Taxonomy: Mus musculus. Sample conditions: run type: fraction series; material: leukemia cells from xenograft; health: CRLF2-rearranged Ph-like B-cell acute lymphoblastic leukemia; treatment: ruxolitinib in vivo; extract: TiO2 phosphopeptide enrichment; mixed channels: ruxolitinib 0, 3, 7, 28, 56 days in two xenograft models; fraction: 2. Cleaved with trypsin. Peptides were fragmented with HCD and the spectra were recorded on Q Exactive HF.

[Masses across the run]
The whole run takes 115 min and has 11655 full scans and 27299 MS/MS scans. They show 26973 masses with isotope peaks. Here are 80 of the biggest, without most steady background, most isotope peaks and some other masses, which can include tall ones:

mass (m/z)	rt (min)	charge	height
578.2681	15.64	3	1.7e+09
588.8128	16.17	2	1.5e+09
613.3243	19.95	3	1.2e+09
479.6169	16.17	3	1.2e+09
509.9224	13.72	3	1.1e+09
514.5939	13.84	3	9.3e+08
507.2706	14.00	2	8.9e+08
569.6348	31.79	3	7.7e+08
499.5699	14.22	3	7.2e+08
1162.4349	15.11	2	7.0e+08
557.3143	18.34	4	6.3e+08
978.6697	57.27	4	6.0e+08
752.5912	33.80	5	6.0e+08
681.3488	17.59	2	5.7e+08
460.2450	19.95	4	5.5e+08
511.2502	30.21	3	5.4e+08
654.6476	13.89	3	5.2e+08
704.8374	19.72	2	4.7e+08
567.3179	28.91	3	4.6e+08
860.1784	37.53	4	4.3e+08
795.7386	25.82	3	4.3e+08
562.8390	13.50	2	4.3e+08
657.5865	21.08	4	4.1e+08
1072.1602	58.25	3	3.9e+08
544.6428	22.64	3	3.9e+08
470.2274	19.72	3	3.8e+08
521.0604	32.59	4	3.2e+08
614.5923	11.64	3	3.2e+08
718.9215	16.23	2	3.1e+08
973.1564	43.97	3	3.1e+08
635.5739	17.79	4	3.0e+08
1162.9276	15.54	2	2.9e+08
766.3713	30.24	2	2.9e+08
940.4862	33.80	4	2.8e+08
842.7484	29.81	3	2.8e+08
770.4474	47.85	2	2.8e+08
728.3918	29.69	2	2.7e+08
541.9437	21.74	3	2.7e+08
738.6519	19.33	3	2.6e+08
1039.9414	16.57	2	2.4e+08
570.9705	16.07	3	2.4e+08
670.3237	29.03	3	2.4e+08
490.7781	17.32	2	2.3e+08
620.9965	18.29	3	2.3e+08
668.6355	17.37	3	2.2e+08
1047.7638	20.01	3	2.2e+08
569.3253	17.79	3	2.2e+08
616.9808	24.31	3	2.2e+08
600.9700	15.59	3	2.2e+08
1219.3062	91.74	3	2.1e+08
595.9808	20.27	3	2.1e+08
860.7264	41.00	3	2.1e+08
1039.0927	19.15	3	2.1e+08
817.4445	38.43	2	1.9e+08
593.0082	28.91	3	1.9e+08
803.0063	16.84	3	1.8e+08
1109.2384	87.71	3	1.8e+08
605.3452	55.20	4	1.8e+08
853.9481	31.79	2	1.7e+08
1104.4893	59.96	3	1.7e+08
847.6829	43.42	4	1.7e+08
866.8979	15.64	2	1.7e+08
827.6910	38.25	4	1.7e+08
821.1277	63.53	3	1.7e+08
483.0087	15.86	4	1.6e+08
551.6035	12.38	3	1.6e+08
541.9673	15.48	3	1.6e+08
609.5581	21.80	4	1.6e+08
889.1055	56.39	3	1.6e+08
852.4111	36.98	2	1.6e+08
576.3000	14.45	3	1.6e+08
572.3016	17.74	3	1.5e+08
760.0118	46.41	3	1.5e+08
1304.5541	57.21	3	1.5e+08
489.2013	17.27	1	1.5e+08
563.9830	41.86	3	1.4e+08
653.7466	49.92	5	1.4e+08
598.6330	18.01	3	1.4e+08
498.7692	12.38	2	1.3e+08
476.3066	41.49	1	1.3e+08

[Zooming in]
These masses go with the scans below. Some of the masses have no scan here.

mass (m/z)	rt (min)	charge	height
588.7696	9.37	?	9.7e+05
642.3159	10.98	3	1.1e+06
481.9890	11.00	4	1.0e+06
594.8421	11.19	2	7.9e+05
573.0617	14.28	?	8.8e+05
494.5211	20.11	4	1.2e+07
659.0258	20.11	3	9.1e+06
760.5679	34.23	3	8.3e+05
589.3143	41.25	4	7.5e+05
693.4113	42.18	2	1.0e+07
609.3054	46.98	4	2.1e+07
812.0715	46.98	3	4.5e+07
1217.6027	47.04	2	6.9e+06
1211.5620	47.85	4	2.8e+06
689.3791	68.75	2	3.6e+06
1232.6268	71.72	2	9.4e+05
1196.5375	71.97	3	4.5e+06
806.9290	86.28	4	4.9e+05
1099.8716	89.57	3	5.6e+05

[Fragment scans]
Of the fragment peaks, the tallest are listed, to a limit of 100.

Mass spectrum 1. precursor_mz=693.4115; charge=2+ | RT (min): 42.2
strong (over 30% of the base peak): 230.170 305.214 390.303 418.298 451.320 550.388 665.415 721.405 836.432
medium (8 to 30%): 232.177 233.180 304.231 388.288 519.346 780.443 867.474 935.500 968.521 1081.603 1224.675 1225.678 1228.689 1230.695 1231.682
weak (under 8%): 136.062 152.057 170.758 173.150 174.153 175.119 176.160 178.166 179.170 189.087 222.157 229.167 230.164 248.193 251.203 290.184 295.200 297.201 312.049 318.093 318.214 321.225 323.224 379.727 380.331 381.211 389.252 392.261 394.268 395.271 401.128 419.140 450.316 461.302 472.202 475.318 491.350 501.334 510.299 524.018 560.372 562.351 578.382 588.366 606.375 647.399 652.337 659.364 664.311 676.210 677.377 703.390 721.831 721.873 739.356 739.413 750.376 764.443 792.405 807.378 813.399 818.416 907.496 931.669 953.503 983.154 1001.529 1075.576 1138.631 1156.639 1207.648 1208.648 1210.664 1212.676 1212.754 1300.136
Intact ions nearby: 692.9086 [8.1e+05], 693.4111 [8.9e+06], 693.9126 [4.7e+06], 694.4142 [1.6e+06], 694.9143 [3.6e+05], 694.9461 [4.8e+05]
Peak identities: {"int(TS)": 189.09, "whole tag": 305.21, "int(SDD)": 318.09, "a1": 390.30, "b1": 418.30, "int(TSDD)": 419.14, "y1": 451.32, "a2": 491.35, "b2-H2O": 501.33, "b2": 519.35, "y2": 550.39, "a3": 578.38, "b3-H2O": 588.37, "b3": 606.38, "y3-H2O": 647.40, "y3": 665.42, "b4-H2O": 703.39, "b4": 721.41, "y4": 780.44, "b5-H2O": 818.42, "b5": 836.43, "y5": 867.47, "b6": 935.50, "y6": 968.52}
Call: [+304.2071]-LTSDDVK[+304.2071]
Estimated probability: 0.99

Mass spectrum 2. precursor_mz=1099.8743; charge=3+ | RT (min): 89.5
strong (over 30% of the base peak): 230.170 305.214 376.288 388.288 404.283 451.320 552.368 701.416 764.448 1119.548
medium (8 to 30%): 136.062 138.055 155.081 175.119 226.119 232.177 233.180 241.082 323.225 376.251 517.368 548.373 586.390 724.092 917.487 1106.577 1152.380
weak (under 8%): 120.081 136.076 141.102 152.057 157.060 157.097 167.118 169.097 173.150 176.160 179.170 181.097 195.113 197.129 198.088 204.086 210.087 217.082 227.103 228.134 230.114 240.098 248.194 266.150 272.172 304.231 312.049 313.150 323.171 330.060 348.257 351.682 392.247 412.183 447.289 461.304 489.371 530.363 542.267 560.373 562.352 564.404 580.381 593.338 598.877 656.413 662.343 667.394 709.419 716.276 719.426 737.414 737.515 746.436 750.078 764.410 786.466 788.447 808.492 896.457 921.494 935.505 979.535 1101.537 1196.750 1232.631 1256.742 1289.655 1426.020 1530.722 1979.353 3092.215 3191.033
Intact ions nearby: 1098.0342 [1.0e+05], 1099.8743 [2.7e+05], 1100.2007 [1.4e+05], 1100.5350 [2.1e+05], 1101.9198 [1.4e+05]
Peak identities: {"immonium F": 120.08, "int(ES)": 217.08, "int(IGG)": 228.13, "whole tag": 305.21, "a1": 376.29, "b1": 404.28, "y1": 451.32, "a2": 489.37, "b2": 517.37, "int(K[+304.2071]P)": 530.36, "y2": 552.37, "int(FK[+304.2071])": 580.38, "b3-H2O": 586.39, "y5^2": 598.88, "y3": 667.39, "b4-H2O": 701.42, "int(EFK[+304.2071])": 709.42, "b4": 719.43, "y4-H2O": 746.44, "y4": 764.45, "y8^2": 786.47, "b5-H3PO4": 788.45, "int(VEFK[+304.2071])": 808.49, "b6-H3PO4": 917.49, "b8-H3PO4": 1119.55, "y5": 1196.75, "b9-H3PO4": 1232.63, "b10-H3PO4": 1289.66}
Call: [+304.2071]-VISDS[+79.9663]ESDIGGS[+79.9663]DVEFK[+304.2071]PDTK[+304.2071]
Estimated probability: 0.50
Close rivals: [+304.2071]-VISDSES[+79.9663]DIGGS[+79.9663]DVEFK[+304.2071]PDTK[+304.2071], probability 0.35; [+304.2071]-VIS[+79.9663]DSESDIGGS[+79.9663]DVEFK[+304.2071]PDTK[+304.2071], probability 0.15

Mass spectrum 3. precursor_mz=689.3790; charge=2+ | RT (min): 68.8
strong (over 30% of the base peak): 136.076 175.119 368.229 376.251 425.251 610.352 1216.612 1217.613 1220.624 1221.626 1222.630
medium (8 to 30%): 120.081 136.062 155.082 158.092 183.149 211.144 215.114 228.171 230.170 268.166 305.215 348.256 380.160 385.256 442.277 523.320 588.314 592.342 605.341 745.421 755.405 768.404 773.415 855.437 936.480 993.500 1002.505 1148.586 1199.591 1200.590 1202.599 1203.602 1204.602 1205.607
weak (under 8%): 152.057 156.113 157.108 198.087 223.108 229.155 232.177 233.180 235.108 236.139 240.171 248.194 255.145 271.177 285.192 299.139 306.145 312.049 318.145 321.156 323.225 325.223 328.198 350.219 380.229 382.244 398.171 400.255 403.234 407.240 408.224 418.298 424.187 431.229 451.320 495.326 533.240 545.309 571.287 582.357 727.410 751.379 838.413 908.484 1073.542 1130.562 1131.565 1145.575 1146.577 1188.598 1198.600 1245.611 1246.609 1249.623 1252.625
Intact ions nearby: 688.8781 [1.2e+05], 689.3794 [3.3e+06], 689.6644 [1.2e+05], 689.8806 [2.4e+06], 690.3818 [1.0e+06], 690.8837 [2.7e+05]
Peak identities: {"immonium F": 120.08, "immonium Y": 136.08, "int(GP)": 155.08, "y1-H2O": 157.11, "y1-NH3": 158.09, "y1": 175.12, "int(PL-CO)": 183.15, "int(PL)": 211.14, "int(FS)": 235.11, "int(GPL)": 268.17, "y2-NH3": 271.18, "whole tag": 305.22, "int(YGP)": 318.15, "a1": 348.26, "y3-NH3": 368.23, "b1": 376.25, "int(FSY-H2O)": 380.16, "y3": 385.26, "int(FSY)": 398.17, "y4-NH3": 425.25, "int(YGPL)": 431.23, "y4": 442.28, "a2": 495.33, "b2": 523.32, "a3": 582.36, "y5-NH3": 588.31, "b3-H2O": 592.34, "y5": 605.34, "b3": 610.35, "a4": 745.42, "y6-NH3": 751.38, "b4-H2O": 755.41, "y6": 768.40, "b4": 773.42, "y7-NH3": 838.41, "y7": 855.44, "a5": 908.48, "b5": 936.48, "b6": 993.50, "y8": 1002.51}
Call: [+304.2071]-AFSYYGPLR
Estimated probability: 0.99

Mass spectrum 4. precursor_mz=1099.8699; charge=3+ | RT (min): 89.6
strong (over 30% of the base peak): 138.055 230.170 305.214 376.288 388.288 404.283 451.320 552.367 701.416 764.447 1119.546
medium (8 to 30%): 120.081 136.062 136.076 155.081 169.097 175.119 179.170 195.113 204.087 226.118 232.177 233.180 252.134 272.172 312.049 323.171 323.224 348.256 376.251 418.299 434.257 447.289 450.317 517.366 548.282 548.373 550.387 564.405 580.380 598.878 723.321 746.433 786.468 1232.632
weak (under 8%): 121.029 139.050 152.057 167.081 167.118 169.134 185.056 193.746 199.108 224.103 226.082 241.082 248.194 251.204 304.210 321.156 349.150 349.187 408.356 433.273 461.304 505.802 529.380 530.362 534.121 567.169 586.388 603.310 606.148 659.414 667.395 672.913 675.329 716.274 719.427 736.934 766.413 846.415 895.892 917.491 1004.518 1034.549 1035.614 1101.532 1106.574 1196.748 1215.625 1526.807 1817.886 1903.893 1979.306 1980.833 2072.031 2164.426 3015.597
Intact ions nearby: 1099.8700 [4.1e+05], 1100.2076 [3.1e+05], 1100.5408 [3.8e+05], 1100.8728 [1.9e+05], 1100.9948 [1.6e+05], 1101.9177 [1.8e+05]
Peak identities: {"immonium F": 120.08, "whole tag": 305.21, "a1": 376.29, "b1": 404.28, "y1": 451.32, "b2": 517.37, "int(K[+304.2071]P)": 530.36, "y2": 552.37, "int(FK[+304.2071])": 580.38, "b3-H2O": 586.39, "y5^2": 598.88, "y3": 667.40, "b4-H2O": 701.42, "b4": 719.43, "y7^2": 736.93, "y4-H2O": 746.43, "y4": 764.45, "y8^2": 786.47, "b6-H3PO4": 917.49, "b7-H3PO4": 1004.52, "b8-H3PO4": 1119.55, "y5": 1196.75, "b9-H3PO4": 1232.63}
Call: [+304.2071]-VISDS[+79.9663]ESDIGGS[+79.9663]DVEFK[+304.2071]PDTK[+304.2071]
Estimated probability: 0.70
Close rivals: [+304.2071]-VISDSES[+79.9663]DIGGS[+79.9663]DVEFK[+304.2071]PDTK[+304.2071], probability 0.20; [+304.2071]-VIS[+79.9663]DSESDIGGS[+79.9663]DVEFK[+304.2071]PDTK[+304.2071], probability 0.10

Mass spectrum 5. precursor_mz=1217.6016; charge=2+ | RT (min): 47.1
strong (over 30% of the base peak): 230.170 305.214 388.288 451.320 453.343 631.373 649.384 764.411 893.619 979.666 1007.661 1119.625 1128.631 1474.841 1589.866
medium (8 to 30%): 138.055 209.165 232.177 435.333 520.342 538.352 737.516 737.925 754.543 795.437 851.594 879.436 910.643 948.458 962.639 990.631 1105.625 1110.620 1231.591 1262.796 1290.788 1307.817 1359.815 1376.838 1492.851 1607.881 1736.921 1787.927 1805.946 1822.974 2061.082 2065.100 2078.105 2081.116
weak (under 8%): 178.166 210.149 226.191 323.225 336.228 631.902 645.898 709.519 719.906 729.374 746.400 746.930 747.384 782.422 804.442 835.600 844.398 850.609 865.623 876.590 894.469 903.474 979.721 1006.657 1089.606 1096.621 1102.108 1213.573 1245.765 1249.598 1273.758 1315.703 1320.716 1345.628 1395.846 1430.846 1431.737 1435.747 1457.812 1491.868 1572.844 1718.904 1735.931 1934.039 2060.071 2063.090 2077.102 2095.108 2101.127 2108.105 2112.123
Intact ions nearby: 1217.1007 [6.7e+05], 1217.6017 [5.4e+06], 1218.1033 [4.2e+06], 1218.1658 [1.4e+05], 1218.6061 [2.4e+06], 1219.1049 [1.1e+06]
Peak identities: {"whole tag": 305.21, "y1": 451.32, "y2-H3PO4": 520.34, "b5^2": 645.90, "y3-H3PO4": 649.38, "a1": 709.52, "b1": 737.52, "b7-H3PO4^2": 737.93, "y4-H3PO4": 764.41, "b8-H3PO4^2": 795.44, "a2": 865.62, "b2-NH3": 876.59, "y5-H3PO4": 879.44, "b2": 893.62, "a3": 979.67, "b3-NH3": 990.63, "b3": 1007.66, "a5": 1262.80, "b5-NH3": 1273.76, "b5": 1290.79, "b6-H3PO4": 1359.82, "b7-H3PO4": 1474.84, "b8-H3PO4": 1589.87, "b9-H3PO4": 1718.90}
Call: [+304.2071]-K[+304.2071]RNPWS[+79.9663]DDES[+79.9663]K[+304.2071]
Estimated probability: 0.99

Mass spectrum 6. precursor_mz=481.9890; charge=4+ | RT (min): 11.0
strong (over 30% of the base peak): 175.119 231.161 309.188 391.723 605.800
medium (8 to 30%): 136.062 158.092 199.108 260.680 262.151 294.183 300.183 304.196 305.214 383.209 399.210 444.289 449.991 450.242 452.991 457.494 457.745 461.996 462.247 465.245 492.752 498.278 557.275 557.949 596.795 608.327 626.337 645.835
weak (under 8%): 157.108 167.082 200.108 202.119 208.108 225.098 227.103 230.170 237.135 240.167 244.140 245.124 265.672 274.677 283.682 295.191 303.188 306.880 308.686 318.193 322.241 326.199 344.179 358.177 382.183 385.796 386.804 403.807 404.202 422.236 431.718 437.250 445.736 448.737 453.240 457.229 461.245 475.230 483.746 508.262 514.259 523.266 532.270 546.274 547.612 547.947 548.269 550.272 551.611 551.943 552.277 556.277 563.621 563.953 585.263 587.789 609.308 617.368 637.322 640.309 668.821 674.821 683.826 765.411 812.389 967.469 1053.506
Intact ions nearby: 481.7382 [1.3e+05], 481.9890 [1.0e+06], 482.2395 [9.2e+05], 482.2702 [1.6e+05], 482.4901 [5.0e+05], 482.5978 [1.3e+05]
Peak identities: {"y1-H2O": 157.11, "y1-NH3": 158.09, "y1": 175.12, "int(PE-CO)": 199.11, "y3^2": 200.11, "int(HS)": 225.10, "int(PE)": 227.10, "b1^2": 231.16, "int(VH)": 237.14, "y2-H2O": 244.14, "y2-NH3": 245.12, "y2": 262.15, "b2-H2O^2": 265.67, "b2^2": 274.68, "whole tag": 305.21, "b3-H3PO4^2": 309.19, "b3^2": 358.18, "y3-NH3": 382.18, "y6-NH3^2": 383.21, "y6^2": 391.72, "y3": 399.21, "y10^3": 404.20, "b5-H3PO4^2": 422.24, "precursor-H3PO4^4": 457.49, "precursor-H3PO4^4 13C": 457.75, "y8-H2O^2": 483.75, "y8^2": 492.75, "y4": 498.28, "b7-H3PO4^2": 523.27, "y9-H2O^2": 548.27, "y9^2": 557.28, "int(PESDR)": 585.26, "y10-H2O^2": 596.80, "y10^2": 605.80, "y5-H2O": 608.33, "y5-NH3": 609.31, "b3-H3PO4": 617.37, "y5": 626.34, "y11-H3PO4^2": 640.31, "y12-H3PO4^2": 683.83, "y6-NH3": 765.41, "y8-NH3": 967.47}
Call: [+304.2071]-RSS[+79.9663]PESDRQVHSR
Estimated probability: 0.95

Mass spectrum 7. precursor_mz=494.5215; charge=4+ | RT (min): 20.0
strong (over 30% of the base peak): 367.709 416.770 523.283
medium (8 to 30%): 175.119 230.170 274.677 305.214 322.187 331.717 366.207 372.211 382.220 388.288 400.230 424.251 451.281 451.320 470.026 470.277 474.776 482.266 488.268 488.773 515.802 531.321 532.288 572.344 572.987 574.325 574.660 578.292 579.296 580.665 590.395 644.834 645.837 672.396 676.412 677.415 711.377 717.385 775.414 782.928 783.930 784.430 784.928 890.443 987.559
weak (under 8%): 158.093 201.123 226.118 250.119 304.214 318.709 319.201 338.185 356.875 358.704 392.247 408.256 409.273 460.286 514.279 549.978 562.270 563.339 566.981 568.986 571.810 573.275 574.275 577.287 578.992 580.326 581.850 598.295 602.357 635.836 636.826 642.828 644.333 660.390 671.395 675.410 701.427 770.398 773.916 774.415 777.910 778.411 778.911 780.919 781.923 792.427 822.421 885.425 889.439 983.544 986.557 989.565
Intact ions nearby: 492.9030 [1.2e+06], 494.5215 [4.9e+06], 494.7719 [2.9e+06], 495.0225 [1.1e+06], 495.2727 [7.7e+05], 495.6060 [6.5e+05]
Peak identities: {"b2^2": 274.68, "y2^2": 304.21, "whole tag": 305.21, "b4-H2O^2": 358.70, "b4^2": 367.71, "int(PQR)": 382.22, "b1": 392.25, "y4-NH3^2": 408.26, "y4^2": 416.77, "b5^2": 424.25, "y5-H3PO4^2": 451.28, "y1": 451.32, "precursor-H3PO4^4": 470.03, "precursor-H3PO4^4 13C": 470.28, "b6^2": 488.77, "y6-H3PO4^2": 515.80, "b7-H3PO4^2": 523.28, "b2-NH3": 531.32, "b8-H3PO4^2": 571.81, "y7-H3PO4^2": 572.34, "y2-NH3": 590.40, "b3-NH3": 602.36, "b9-H3PO4^2": 635.84, "b4-NH3": 717.39}
Call: [+304.2071]-SRADLES[+79.9663]PQRK[+304.2071]
Estimated probability: 0.99

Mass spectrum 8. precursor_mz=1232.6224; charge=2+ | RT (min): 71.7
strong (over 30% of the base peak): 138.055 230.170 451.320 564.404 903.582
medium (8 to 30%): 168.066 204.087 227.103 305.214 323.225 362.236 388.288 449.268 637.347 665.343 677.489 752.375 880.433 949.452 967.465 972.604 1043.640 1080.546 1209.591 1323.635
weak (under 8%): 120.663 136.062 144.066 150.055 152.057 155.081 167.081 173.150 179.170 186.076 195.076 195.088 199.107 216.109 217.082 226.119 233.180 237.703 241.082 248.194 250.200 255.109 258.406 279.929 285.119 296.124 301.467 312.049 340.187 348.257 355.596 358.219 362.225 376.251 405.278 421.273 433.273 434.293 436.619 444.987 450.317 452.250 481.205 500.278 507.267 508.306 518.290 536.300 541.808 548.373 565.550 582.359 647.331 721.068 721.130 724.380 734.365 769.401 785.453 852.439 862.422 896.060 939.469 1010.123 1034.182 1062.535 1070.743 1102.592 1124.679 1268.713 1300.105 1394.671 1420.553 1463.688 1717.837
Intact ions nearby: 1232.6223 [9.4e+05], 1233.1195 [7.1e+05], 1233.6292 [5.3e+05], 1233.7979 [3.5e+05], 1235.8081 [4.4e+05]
Peak identities: {"int(PE-CO)": 199.11, "int(SE)": 217.08, "int(PE)": 227.10, "whole tag": 305.21, "int(PEI)": 340.19, "b1": 362.24, "a2": 421.27, "y1-NH3": 434.29, "b2": 449.27, "y1": 451.32, "a3": 508.31, "b3-H2O": 518.29, "b3": 536.30, "y2": 564.40, "a4": 637.35, "b4-H2O": 647.33, "b4": 665.34, "y3": 677.49, "a5": 724.38, "b5-H2O": 734.37, "b5": 752.38, "a6": 852.44, "b6-H2O": 862.42, "b6": 880.43, "y5": 903.58, "a7": 939.47, "b7-H2O": 949.45, "b7": 967.47, "y6-H3PO4": 972.60, "y7-H3PO4": 1043.64, "b8-H2O": 1062.54, "b8": 1080.55, "b9": 1209.59, "b10": 1323.64, "b11": 1394.67, "b12-H3PO4": 1463.69}
Call: [+304.2071]-GSSESQSLENAS[+79.9663]PEILK[+304.2071]
Estimated probability: 0.99

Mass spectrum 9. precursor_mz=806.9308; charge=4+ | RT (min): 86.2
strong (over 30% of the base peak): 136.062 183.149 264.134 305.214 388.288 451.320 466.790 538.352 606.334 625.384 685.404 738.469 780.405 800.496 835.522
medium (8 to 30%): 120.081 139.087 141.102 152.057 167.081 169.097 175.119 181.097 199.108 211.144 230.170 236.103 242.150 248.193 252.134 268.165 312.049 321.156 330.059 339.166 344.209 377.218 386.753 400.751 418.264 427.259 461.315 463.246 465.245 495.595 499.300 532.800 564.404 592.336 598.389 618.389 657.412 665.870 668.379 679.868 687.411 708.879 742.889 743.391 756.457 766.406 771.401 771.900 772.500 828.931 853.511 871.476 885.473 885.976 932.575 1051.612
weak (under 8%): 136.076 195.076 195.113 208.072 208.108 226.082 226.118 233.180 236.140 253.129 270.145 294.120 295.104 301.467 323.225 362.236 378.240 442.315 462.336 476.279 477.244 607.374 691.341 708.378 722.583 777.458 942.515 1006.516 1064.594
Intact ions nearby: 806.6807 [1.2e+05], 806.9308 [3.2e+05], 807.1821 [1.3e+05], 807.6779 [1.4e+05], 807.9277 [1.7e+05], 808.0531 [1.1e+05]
Peak identities: {"immonium F": 120.08, "int(PA-CO)": 141.10, "int(PA)": 169.10, "int(PI-CO)": 183.15, "int(PP)": 195.11, "int(PI)": 211.14, "int(LQ)": 242.15, "int(GPI)": 268.17, "whole tag": 305.21, "y5^2": 418.26, "y1": 451.32, "b1": 461.32, "y6^2": 466.79, "b7^2": 532.80, "y2": 538.35, "b8^2": 606.33, "y3-H2O": 607.37, "y3": 625.38, "a3": 657.41, "b3-NH3": 668.38, "b9^2": 679.87, "b3": 685.40, "b10^2": 708.38, "b10^2 13C": 708.88, "y4": 738.47, "b11-H2O^2": 742.89, "b11-H2O^2 13C": 743.39, "b12-H2O^2": 771.40, "b12-H2O^2 13C": 771.90, "b12^2": 780.41, "b13^2": 828.93, "y5": 835.52, "b14^2": 885.47, "b14^2 13C": 885.98, "y6": 932.58, "b7": 1064.59}
Call: [+304.2071]-RSHPPANFFGSGPILQNS[+79.9663]PPLSSK[+304.2071] as its M+1 isotope
Estimated probability: 0.95

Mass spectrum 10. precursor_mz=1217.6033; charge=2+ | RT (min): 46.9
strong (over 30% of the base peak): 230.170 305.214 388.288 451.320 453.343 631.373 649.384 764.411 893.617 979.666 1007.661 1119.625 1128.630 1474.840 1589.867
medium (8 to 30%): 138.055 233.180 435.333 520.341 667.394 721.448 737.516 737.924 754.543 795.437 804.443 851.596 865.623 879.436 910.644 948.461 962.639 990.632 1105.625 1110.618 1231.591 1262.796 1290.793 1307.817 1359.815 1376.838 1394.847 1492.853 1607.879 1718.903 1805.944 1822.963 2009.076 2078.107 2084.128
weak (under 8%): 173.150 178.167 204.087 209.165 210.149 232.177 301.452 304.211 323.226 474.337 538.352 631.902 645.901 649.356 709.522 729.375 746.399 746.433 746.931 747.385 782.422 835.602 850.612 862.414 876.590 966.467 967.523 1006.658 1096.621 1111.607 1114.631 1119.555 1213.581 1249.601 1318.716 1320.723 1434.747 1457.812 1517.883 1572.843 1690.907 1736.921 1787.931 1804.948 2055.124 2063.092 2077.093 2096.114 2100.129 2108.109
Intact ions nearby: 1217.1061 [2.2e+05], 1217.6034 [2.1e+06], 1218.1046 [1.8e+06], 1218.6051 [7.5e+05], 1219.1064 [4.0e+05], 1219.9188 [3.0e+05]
The same precursor as scan 5 and at about the same time. The peaks in common include that scan's b1, b2, b3, b5, b5^2 and y1.
Peak identities: {"whole tag": 305.21, "y1": 451.32, "y2-H3PO4": 520.34, "b5^2": 645.90, "y3-H3PO4": 649.38, "a1": 709.52, "b1": 737.52, "b7-H3PO4^2": 737.92, "y4-H3PO4": 764.41, "b8-H3PO4^2": 795.44, "a2": 865.62, "b2-NH3": 876.59, "y5-H3PO4": 879.44, "b2": 893.62, "a3": 979.67, "b3-NH3": 990.63, "b3": 1007.66, "a5": 1262.80, "b5": 1290.79, "b6-H3PO4": 1359.82, "b7-H3PO4": 1474.84, "b8-H3PO4": 1589.87, "b9-H3PO4": 1718.90}
Call: [+304.2071]-K[+304.2071]RNPWS[+79.9663]DDES[+79.9663]K[+304.2071]
Estimated probability: 0.99

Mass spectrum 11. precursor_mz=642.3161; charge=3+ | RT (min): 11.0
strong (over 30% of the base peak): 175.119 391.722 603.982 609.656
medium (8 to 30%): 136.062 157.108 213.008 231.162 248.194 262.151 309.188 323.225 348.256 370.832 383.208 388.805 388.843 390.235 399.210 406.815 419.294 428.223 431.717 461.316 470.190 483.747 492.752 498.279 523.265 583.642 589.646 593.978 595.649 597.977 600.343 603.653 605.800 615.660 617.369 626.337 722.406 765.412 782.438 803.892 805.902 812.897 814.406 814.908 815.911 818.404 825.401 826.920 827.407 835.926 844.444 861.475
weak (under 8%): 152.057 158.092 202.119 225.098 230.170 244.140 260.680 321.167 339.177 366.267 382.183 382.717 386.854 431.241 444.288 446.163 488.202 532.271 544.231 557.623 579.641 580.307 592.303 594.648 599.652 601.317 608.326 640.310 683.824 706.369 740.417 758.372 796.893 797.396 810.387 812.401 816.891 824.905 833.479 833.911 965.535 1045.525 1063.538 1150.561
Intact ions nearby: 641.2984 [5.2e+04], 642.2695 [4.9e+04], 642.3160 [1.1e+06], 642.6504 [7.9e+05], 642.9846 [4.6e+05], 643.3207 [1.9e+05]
The same neutral mass as scan 6, in a different charge state and at about the same time. Recurring here: scan 6's y1, y2, y3, y4, y5, y6^2, y8^2 and y10^2.
Peak identities: {"y1-H2O": 157.11, "y1-NH3": 158.09, "y1": 175.12, "int(HS)": 225.10, "b1^2": 231.16, "y2-H2O": 244.14, "y2": 262.15, "b3-H3PO4^2": 309.19, "y3-NH3": 382.18, "y6-H2O^2": 382.72, "y6-NH3^2": 383.21, "y6^2": 391.72, "y3": 399.21, "b1": 461.32, "y8-H2O^2": 483.75, "y8^2": 492.75, "y4": 498.28, "b7-H3PO4^2": 523.27, "b8-H3PO4^2": 601.32, "y10^2": 605.80, "y5-H2O": 608.33, "precursor-H3PO4^3": 609.66, "b3-H3PO4": 617.37, "y5": 626.34, "y11-H3PO4^2": 640.31, "y12-H3PO4^2": 683.82, "y6-NH3": 765.41, "y6": 782.44, "b4": 812.40, "b12-H3PO4^2": 826.92, "b7-H3PO4": 1045.53}
Call: [+304.2071]-RSS[+79.9663]PESDRQVHSR
Estimated probability: 0.90
Close rivals: [+304.2071]-RSSPES[+79.9663]DRQVHSR, probability 0.05

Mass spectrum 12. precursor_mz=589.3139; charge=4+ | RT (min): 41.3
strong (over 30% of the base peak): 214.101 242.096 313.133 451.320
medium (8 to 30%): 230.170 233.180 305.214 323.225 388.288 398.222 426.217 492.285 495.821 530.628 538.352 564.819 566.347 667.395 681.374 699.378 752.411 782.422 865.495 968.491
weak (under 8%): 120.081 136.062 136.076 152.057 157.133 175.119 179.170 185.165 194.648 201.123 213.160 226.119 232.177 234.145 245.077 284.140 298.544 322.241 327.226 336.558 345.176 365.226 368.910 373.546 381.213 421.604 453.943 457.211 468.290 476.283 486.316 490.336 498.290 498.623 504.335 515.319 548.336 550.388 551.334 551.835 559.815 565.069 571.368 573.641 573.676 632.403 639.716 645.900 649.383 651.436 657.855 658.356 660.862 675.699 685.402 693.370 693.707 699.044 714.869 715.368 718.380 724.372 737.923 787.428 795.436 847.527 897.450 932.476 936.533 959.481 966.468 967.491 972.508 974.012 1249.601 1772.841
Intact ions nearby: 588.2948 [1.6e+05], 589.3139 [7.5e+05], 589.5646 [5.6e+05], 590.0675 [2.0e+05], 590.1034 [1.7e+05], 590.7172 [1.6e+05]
Peak identities: {"b2^3": 298.54, "whole tag": 305.21, "b3^3": 336.56, "b4^3": 368.91, "y1": 451.32, "b3-NH3^2": 495.82, "b3^2": 504.34, "y2": 538.35, "precursor-H3PO4^4": 564.82, "precursor-H3PO4^4 13C": 565.07, "b5^2": 645.90, "y3-H2O": 649.38, "y3": 667.40, "b7-H3PO4^2": 737.92, "y4": 782.42, "b8-H3PO4^2": 795.44, "y5": 897.45, "y6-H3PO4": 966.47, "y8-H3PO4": 1249.60}
Call: [+304.2071]-K[+304.2071]RNPWS[+79.9663]DDESK[+304.2071]
Estimated probability: 0.99

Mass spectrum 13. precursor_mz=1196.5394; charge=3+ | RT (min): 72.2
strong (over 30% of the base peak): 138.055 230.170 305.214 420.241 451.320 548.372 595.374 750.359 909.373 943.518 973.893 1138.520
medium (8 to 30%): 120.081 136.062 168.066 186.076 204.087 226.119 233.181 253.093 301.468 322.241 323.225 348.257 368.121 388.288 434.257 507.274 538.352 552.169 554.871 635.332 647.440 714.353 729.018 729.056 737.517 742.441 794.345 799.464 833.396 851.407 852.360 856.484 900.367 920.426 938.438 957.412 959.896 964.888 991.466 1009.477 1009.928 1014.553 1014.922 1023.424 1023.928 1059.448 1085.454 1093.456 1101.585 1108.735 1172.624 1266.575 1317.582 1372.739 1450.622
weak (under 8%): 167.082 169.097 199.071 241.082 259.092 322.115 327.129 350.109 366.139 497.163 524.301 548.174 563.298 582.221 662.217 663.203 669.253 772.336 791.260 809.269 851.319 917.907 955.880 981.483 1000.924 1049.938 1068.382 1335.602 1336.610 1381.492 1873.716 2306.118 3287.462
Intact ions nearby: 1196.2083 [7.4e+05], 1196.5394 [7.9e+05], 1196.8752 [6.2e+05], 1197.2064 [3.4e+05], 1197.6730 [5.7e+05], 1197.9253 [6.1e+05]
Peak identities: {"immonium F": 120.08, "int(DH)": 253.09, "whole tag": 305.21, "int(DHD)": 368.12, "b1": 420.24, "y1": 451.32, "int(HDDE)": 497.16, "b2": 507.27, "y2": 538.35, "y3": 595.37, "b3": 635.33, "y4": 742.44, "b4": 750.36, "b12-H3PO4^2": 794.35, "y5": 799.46, "b5-H2O": 833.40, "b5": 851.41, "y6": 856.48, "b14-H3PO4^2": 909.37, "b6-H2O": 920.43, "b6": 938.44, "y7": 943.52, "b15-H3PO4^2": 973.89, "a7": 981.48, "b7-H2O": 991.47, "b7": 1009.48, "y8": 1014.55, "b16-H3PO4^2": 1023.42, "b16-H3PO4^2 13C": 1023.93, "y9": 1101.59, "b8": 1138.52, "y10": 1172.62, "b9": 1266.58, "b10-H3PO4": 1335.60, "b10-H3PO4 13C": 1336.61, "y12": 1372.74, "b11-H3PO4": 1450.62}
Call: [+304.2071]-DSQDTSAEQS[+79.9663]DHDDEVASLASASGGFGSK[+304.2071] as its M+1 isotope
Estimated probability: 0.99

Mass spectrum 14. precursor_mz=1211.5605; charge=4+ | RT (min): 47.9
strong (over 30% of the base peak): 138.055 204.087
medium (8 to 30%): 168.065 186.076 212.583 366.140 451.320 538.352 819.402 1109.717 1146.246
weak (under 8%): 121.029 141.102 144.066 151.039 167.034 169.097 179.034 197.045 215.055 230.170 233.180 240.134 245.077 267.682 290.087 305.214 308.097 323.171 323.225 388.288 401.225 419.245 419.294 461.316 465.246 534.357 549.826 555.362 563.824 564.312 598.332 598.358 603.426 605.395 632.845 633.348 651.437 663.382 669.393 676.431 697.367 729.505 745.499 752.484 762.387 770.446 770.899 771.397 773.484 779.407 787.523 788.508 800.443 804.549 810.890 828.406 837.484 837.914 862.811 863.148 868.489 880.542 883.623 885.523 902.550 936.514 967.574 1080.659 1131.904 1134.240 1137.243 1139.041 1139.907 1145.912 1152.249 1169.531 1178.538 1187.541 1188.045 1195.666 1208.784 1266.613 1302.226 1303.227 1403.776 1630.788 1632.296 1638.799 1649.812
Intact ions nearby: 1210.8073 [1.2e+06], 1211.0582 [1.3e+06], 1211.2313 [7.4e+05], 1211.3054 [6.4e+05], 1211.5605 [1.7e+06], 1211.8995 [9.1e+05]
Peak identities: no assignments
Call: unassigned

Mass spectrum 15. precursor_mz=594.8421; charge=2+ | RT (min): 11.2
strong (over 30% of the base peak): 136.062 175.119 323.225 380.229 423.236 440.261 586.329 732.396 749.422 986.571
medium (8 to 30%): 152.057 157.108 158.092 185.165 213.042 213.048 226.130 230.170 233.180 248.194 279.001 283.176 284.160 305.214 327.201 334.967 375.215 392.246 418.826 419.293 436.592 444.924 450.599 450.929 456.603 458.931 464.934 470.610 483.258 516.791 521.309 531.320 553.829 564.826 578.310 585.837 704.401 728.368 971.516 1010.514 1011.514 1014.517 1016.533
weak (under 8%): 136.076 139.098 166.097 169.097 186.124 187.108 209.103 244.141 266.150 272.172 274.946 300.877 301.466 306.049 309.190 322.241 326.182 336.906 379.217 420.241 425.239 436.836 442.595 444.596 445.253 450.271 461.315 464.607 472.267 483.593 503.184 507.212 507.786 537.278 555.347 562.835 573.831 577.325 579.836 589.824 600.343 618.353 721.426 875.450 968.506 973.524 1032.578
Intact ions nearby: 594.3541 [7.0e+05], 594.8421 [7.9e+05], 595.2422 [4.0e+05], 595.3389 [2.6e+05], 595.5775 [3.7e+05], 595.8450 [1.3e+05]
Peak identities: no assignments
Call: not identified

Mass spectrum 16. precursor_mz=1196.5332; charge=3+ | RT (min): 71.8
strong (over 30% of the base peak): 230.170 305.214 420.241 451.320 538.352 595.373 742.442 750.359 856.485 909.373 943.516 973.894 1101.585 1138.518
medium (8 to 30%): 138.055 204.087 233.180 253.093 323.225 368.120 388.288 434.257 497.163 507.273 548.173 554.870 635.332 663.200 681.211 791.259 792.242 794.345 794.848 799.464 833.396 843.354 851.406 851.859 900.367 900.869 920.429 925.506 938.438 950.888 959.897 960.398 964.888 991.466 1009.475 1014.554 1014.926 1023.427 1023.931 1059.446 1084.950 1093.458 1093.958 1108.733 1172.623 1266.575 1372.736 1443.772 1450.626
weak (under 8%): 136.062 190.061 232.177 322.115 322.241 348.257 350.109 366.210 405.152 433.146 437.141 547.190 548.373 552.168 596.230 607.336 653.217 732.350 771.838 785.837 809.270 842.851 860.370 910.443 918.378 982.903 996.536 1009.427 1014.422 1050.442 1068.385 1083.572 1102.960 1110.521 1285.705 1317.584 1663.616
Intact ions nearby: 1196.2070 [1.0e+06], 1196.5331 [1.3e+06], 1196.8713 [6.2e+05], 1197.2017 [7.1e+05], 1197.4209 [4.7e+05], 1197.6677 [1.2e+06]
Peak identities: {"int(DH)": 253.09, "whole tag": 305.21, "int(DHD)": 368.12, "b1": 420.24, "y1": 451.32, "int(HDDE)": 497.16, "b2": 507.27, "y2": 538.35, "y3": 595.37, "a3": 607.34, "b3": 635.33, "b4-H2O": 732.35, "y4": 742.44, "b4": 750.36, "b12-H3PO4^2": 794.35, "b12-H3PO4^2 13C": 794.85, "y5": 799.46, "b5-H2O": 833.40, "b5": 851.41, "b13-H3PO4^2": 851.86, "y6": 856.49, "b14-H3PO4^2": 909.37, "a6": 910.44, "b6-H2O": 920.43, "y7-H2O": 925.51, "b6": 938.44, "y7": 943.52, "b15-H3PO4^2": 973.89, "b7-H2O": 991.47, "y8-H2O": 996.54, "b7": 1009.48, "y8": 1014.55, "b16-H3PO4^2": 1023.43, "b16-H3PO4^2 13C": 1023.93, "y9-H2O": 1083.57, "y9": 1101.59, "a8": 1110.52, "b8": 1138.52, "y10": 1172.62, "b9": 1266.58, "y11": 1285.71, "y12": 1372.74, "y13": 1443.77, "b11-H3PO4": 1450.63}
Call: [+304.2071]-DSQDTSAEQS[+79.9663]DHDDEVASLASASGGFGSK[+304.2071] as its M+1 isotope
Estimated probability: 0.99

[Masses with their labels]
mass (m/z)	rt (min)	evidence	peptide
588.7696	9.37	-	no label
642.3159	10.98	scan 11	[+304.2071]-RSS[+79.9663]PESDRQVHSR (site uncertain)
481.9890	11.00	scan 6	[+304.2071]-RSS[+79.9663]PESDRQVHSR
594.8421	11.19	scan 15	no label
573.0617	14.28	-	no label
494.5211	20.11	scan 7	[+304.2071]-SRADLES[+79.9663]PQRK[+304.2071]
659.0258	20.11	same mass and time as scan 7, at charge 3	[+304.2071]-SRADLES[+79.9663]PQRK[+304.2071]
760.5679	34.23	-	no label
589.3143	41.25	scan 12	[+304.2071]-K[+304.2071]RNPWS[+79.9663]DDESK[+304.2071]
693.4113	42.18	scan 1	[+304.2071]-LTSDDVK[+304.2071]
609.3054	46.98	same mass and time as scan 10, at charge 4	[+304.2071]-K[+304.2071]RNPWS[+79.9663]DDES[+79.9663]K[+304.2071]
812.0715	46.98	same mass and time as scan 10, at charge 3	[+304.2071]-K[+304.2071]RNPWS[+79.9663]DDES[+79.9663]K[+304.2071]
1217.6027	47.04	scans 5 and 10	[+304.2071]-K[+304.2071]RNPWS[+79.9663]DDES[+79.9663]K[+304.2071]
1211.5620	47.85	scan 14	no label
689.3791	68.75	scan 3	[+304.2071]-AFSYYGPLR
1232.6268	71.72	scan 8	[+304.2071]-GSSESQSLENAS[+79.9663]PEILK[+304.2071]
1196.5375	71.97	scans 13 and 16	[+304.2071]-DSQDTSAEQS[+79.9663]DHDDEVASLASASGGFGSK[+304.2071] as its M+1 isotope
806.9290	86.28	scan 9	[+304.2071]-RSHPPANFFGSGPILQNS[+79.9663]PPLSSK[+304.2071] as its M+1 isotope
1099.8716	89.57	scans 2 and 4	[+304.2071]-VISDS[+79.9663]ESDIGGS[+79.9663]DVEFK[+304.2071]PDTK[+304.2071] (site uncertain)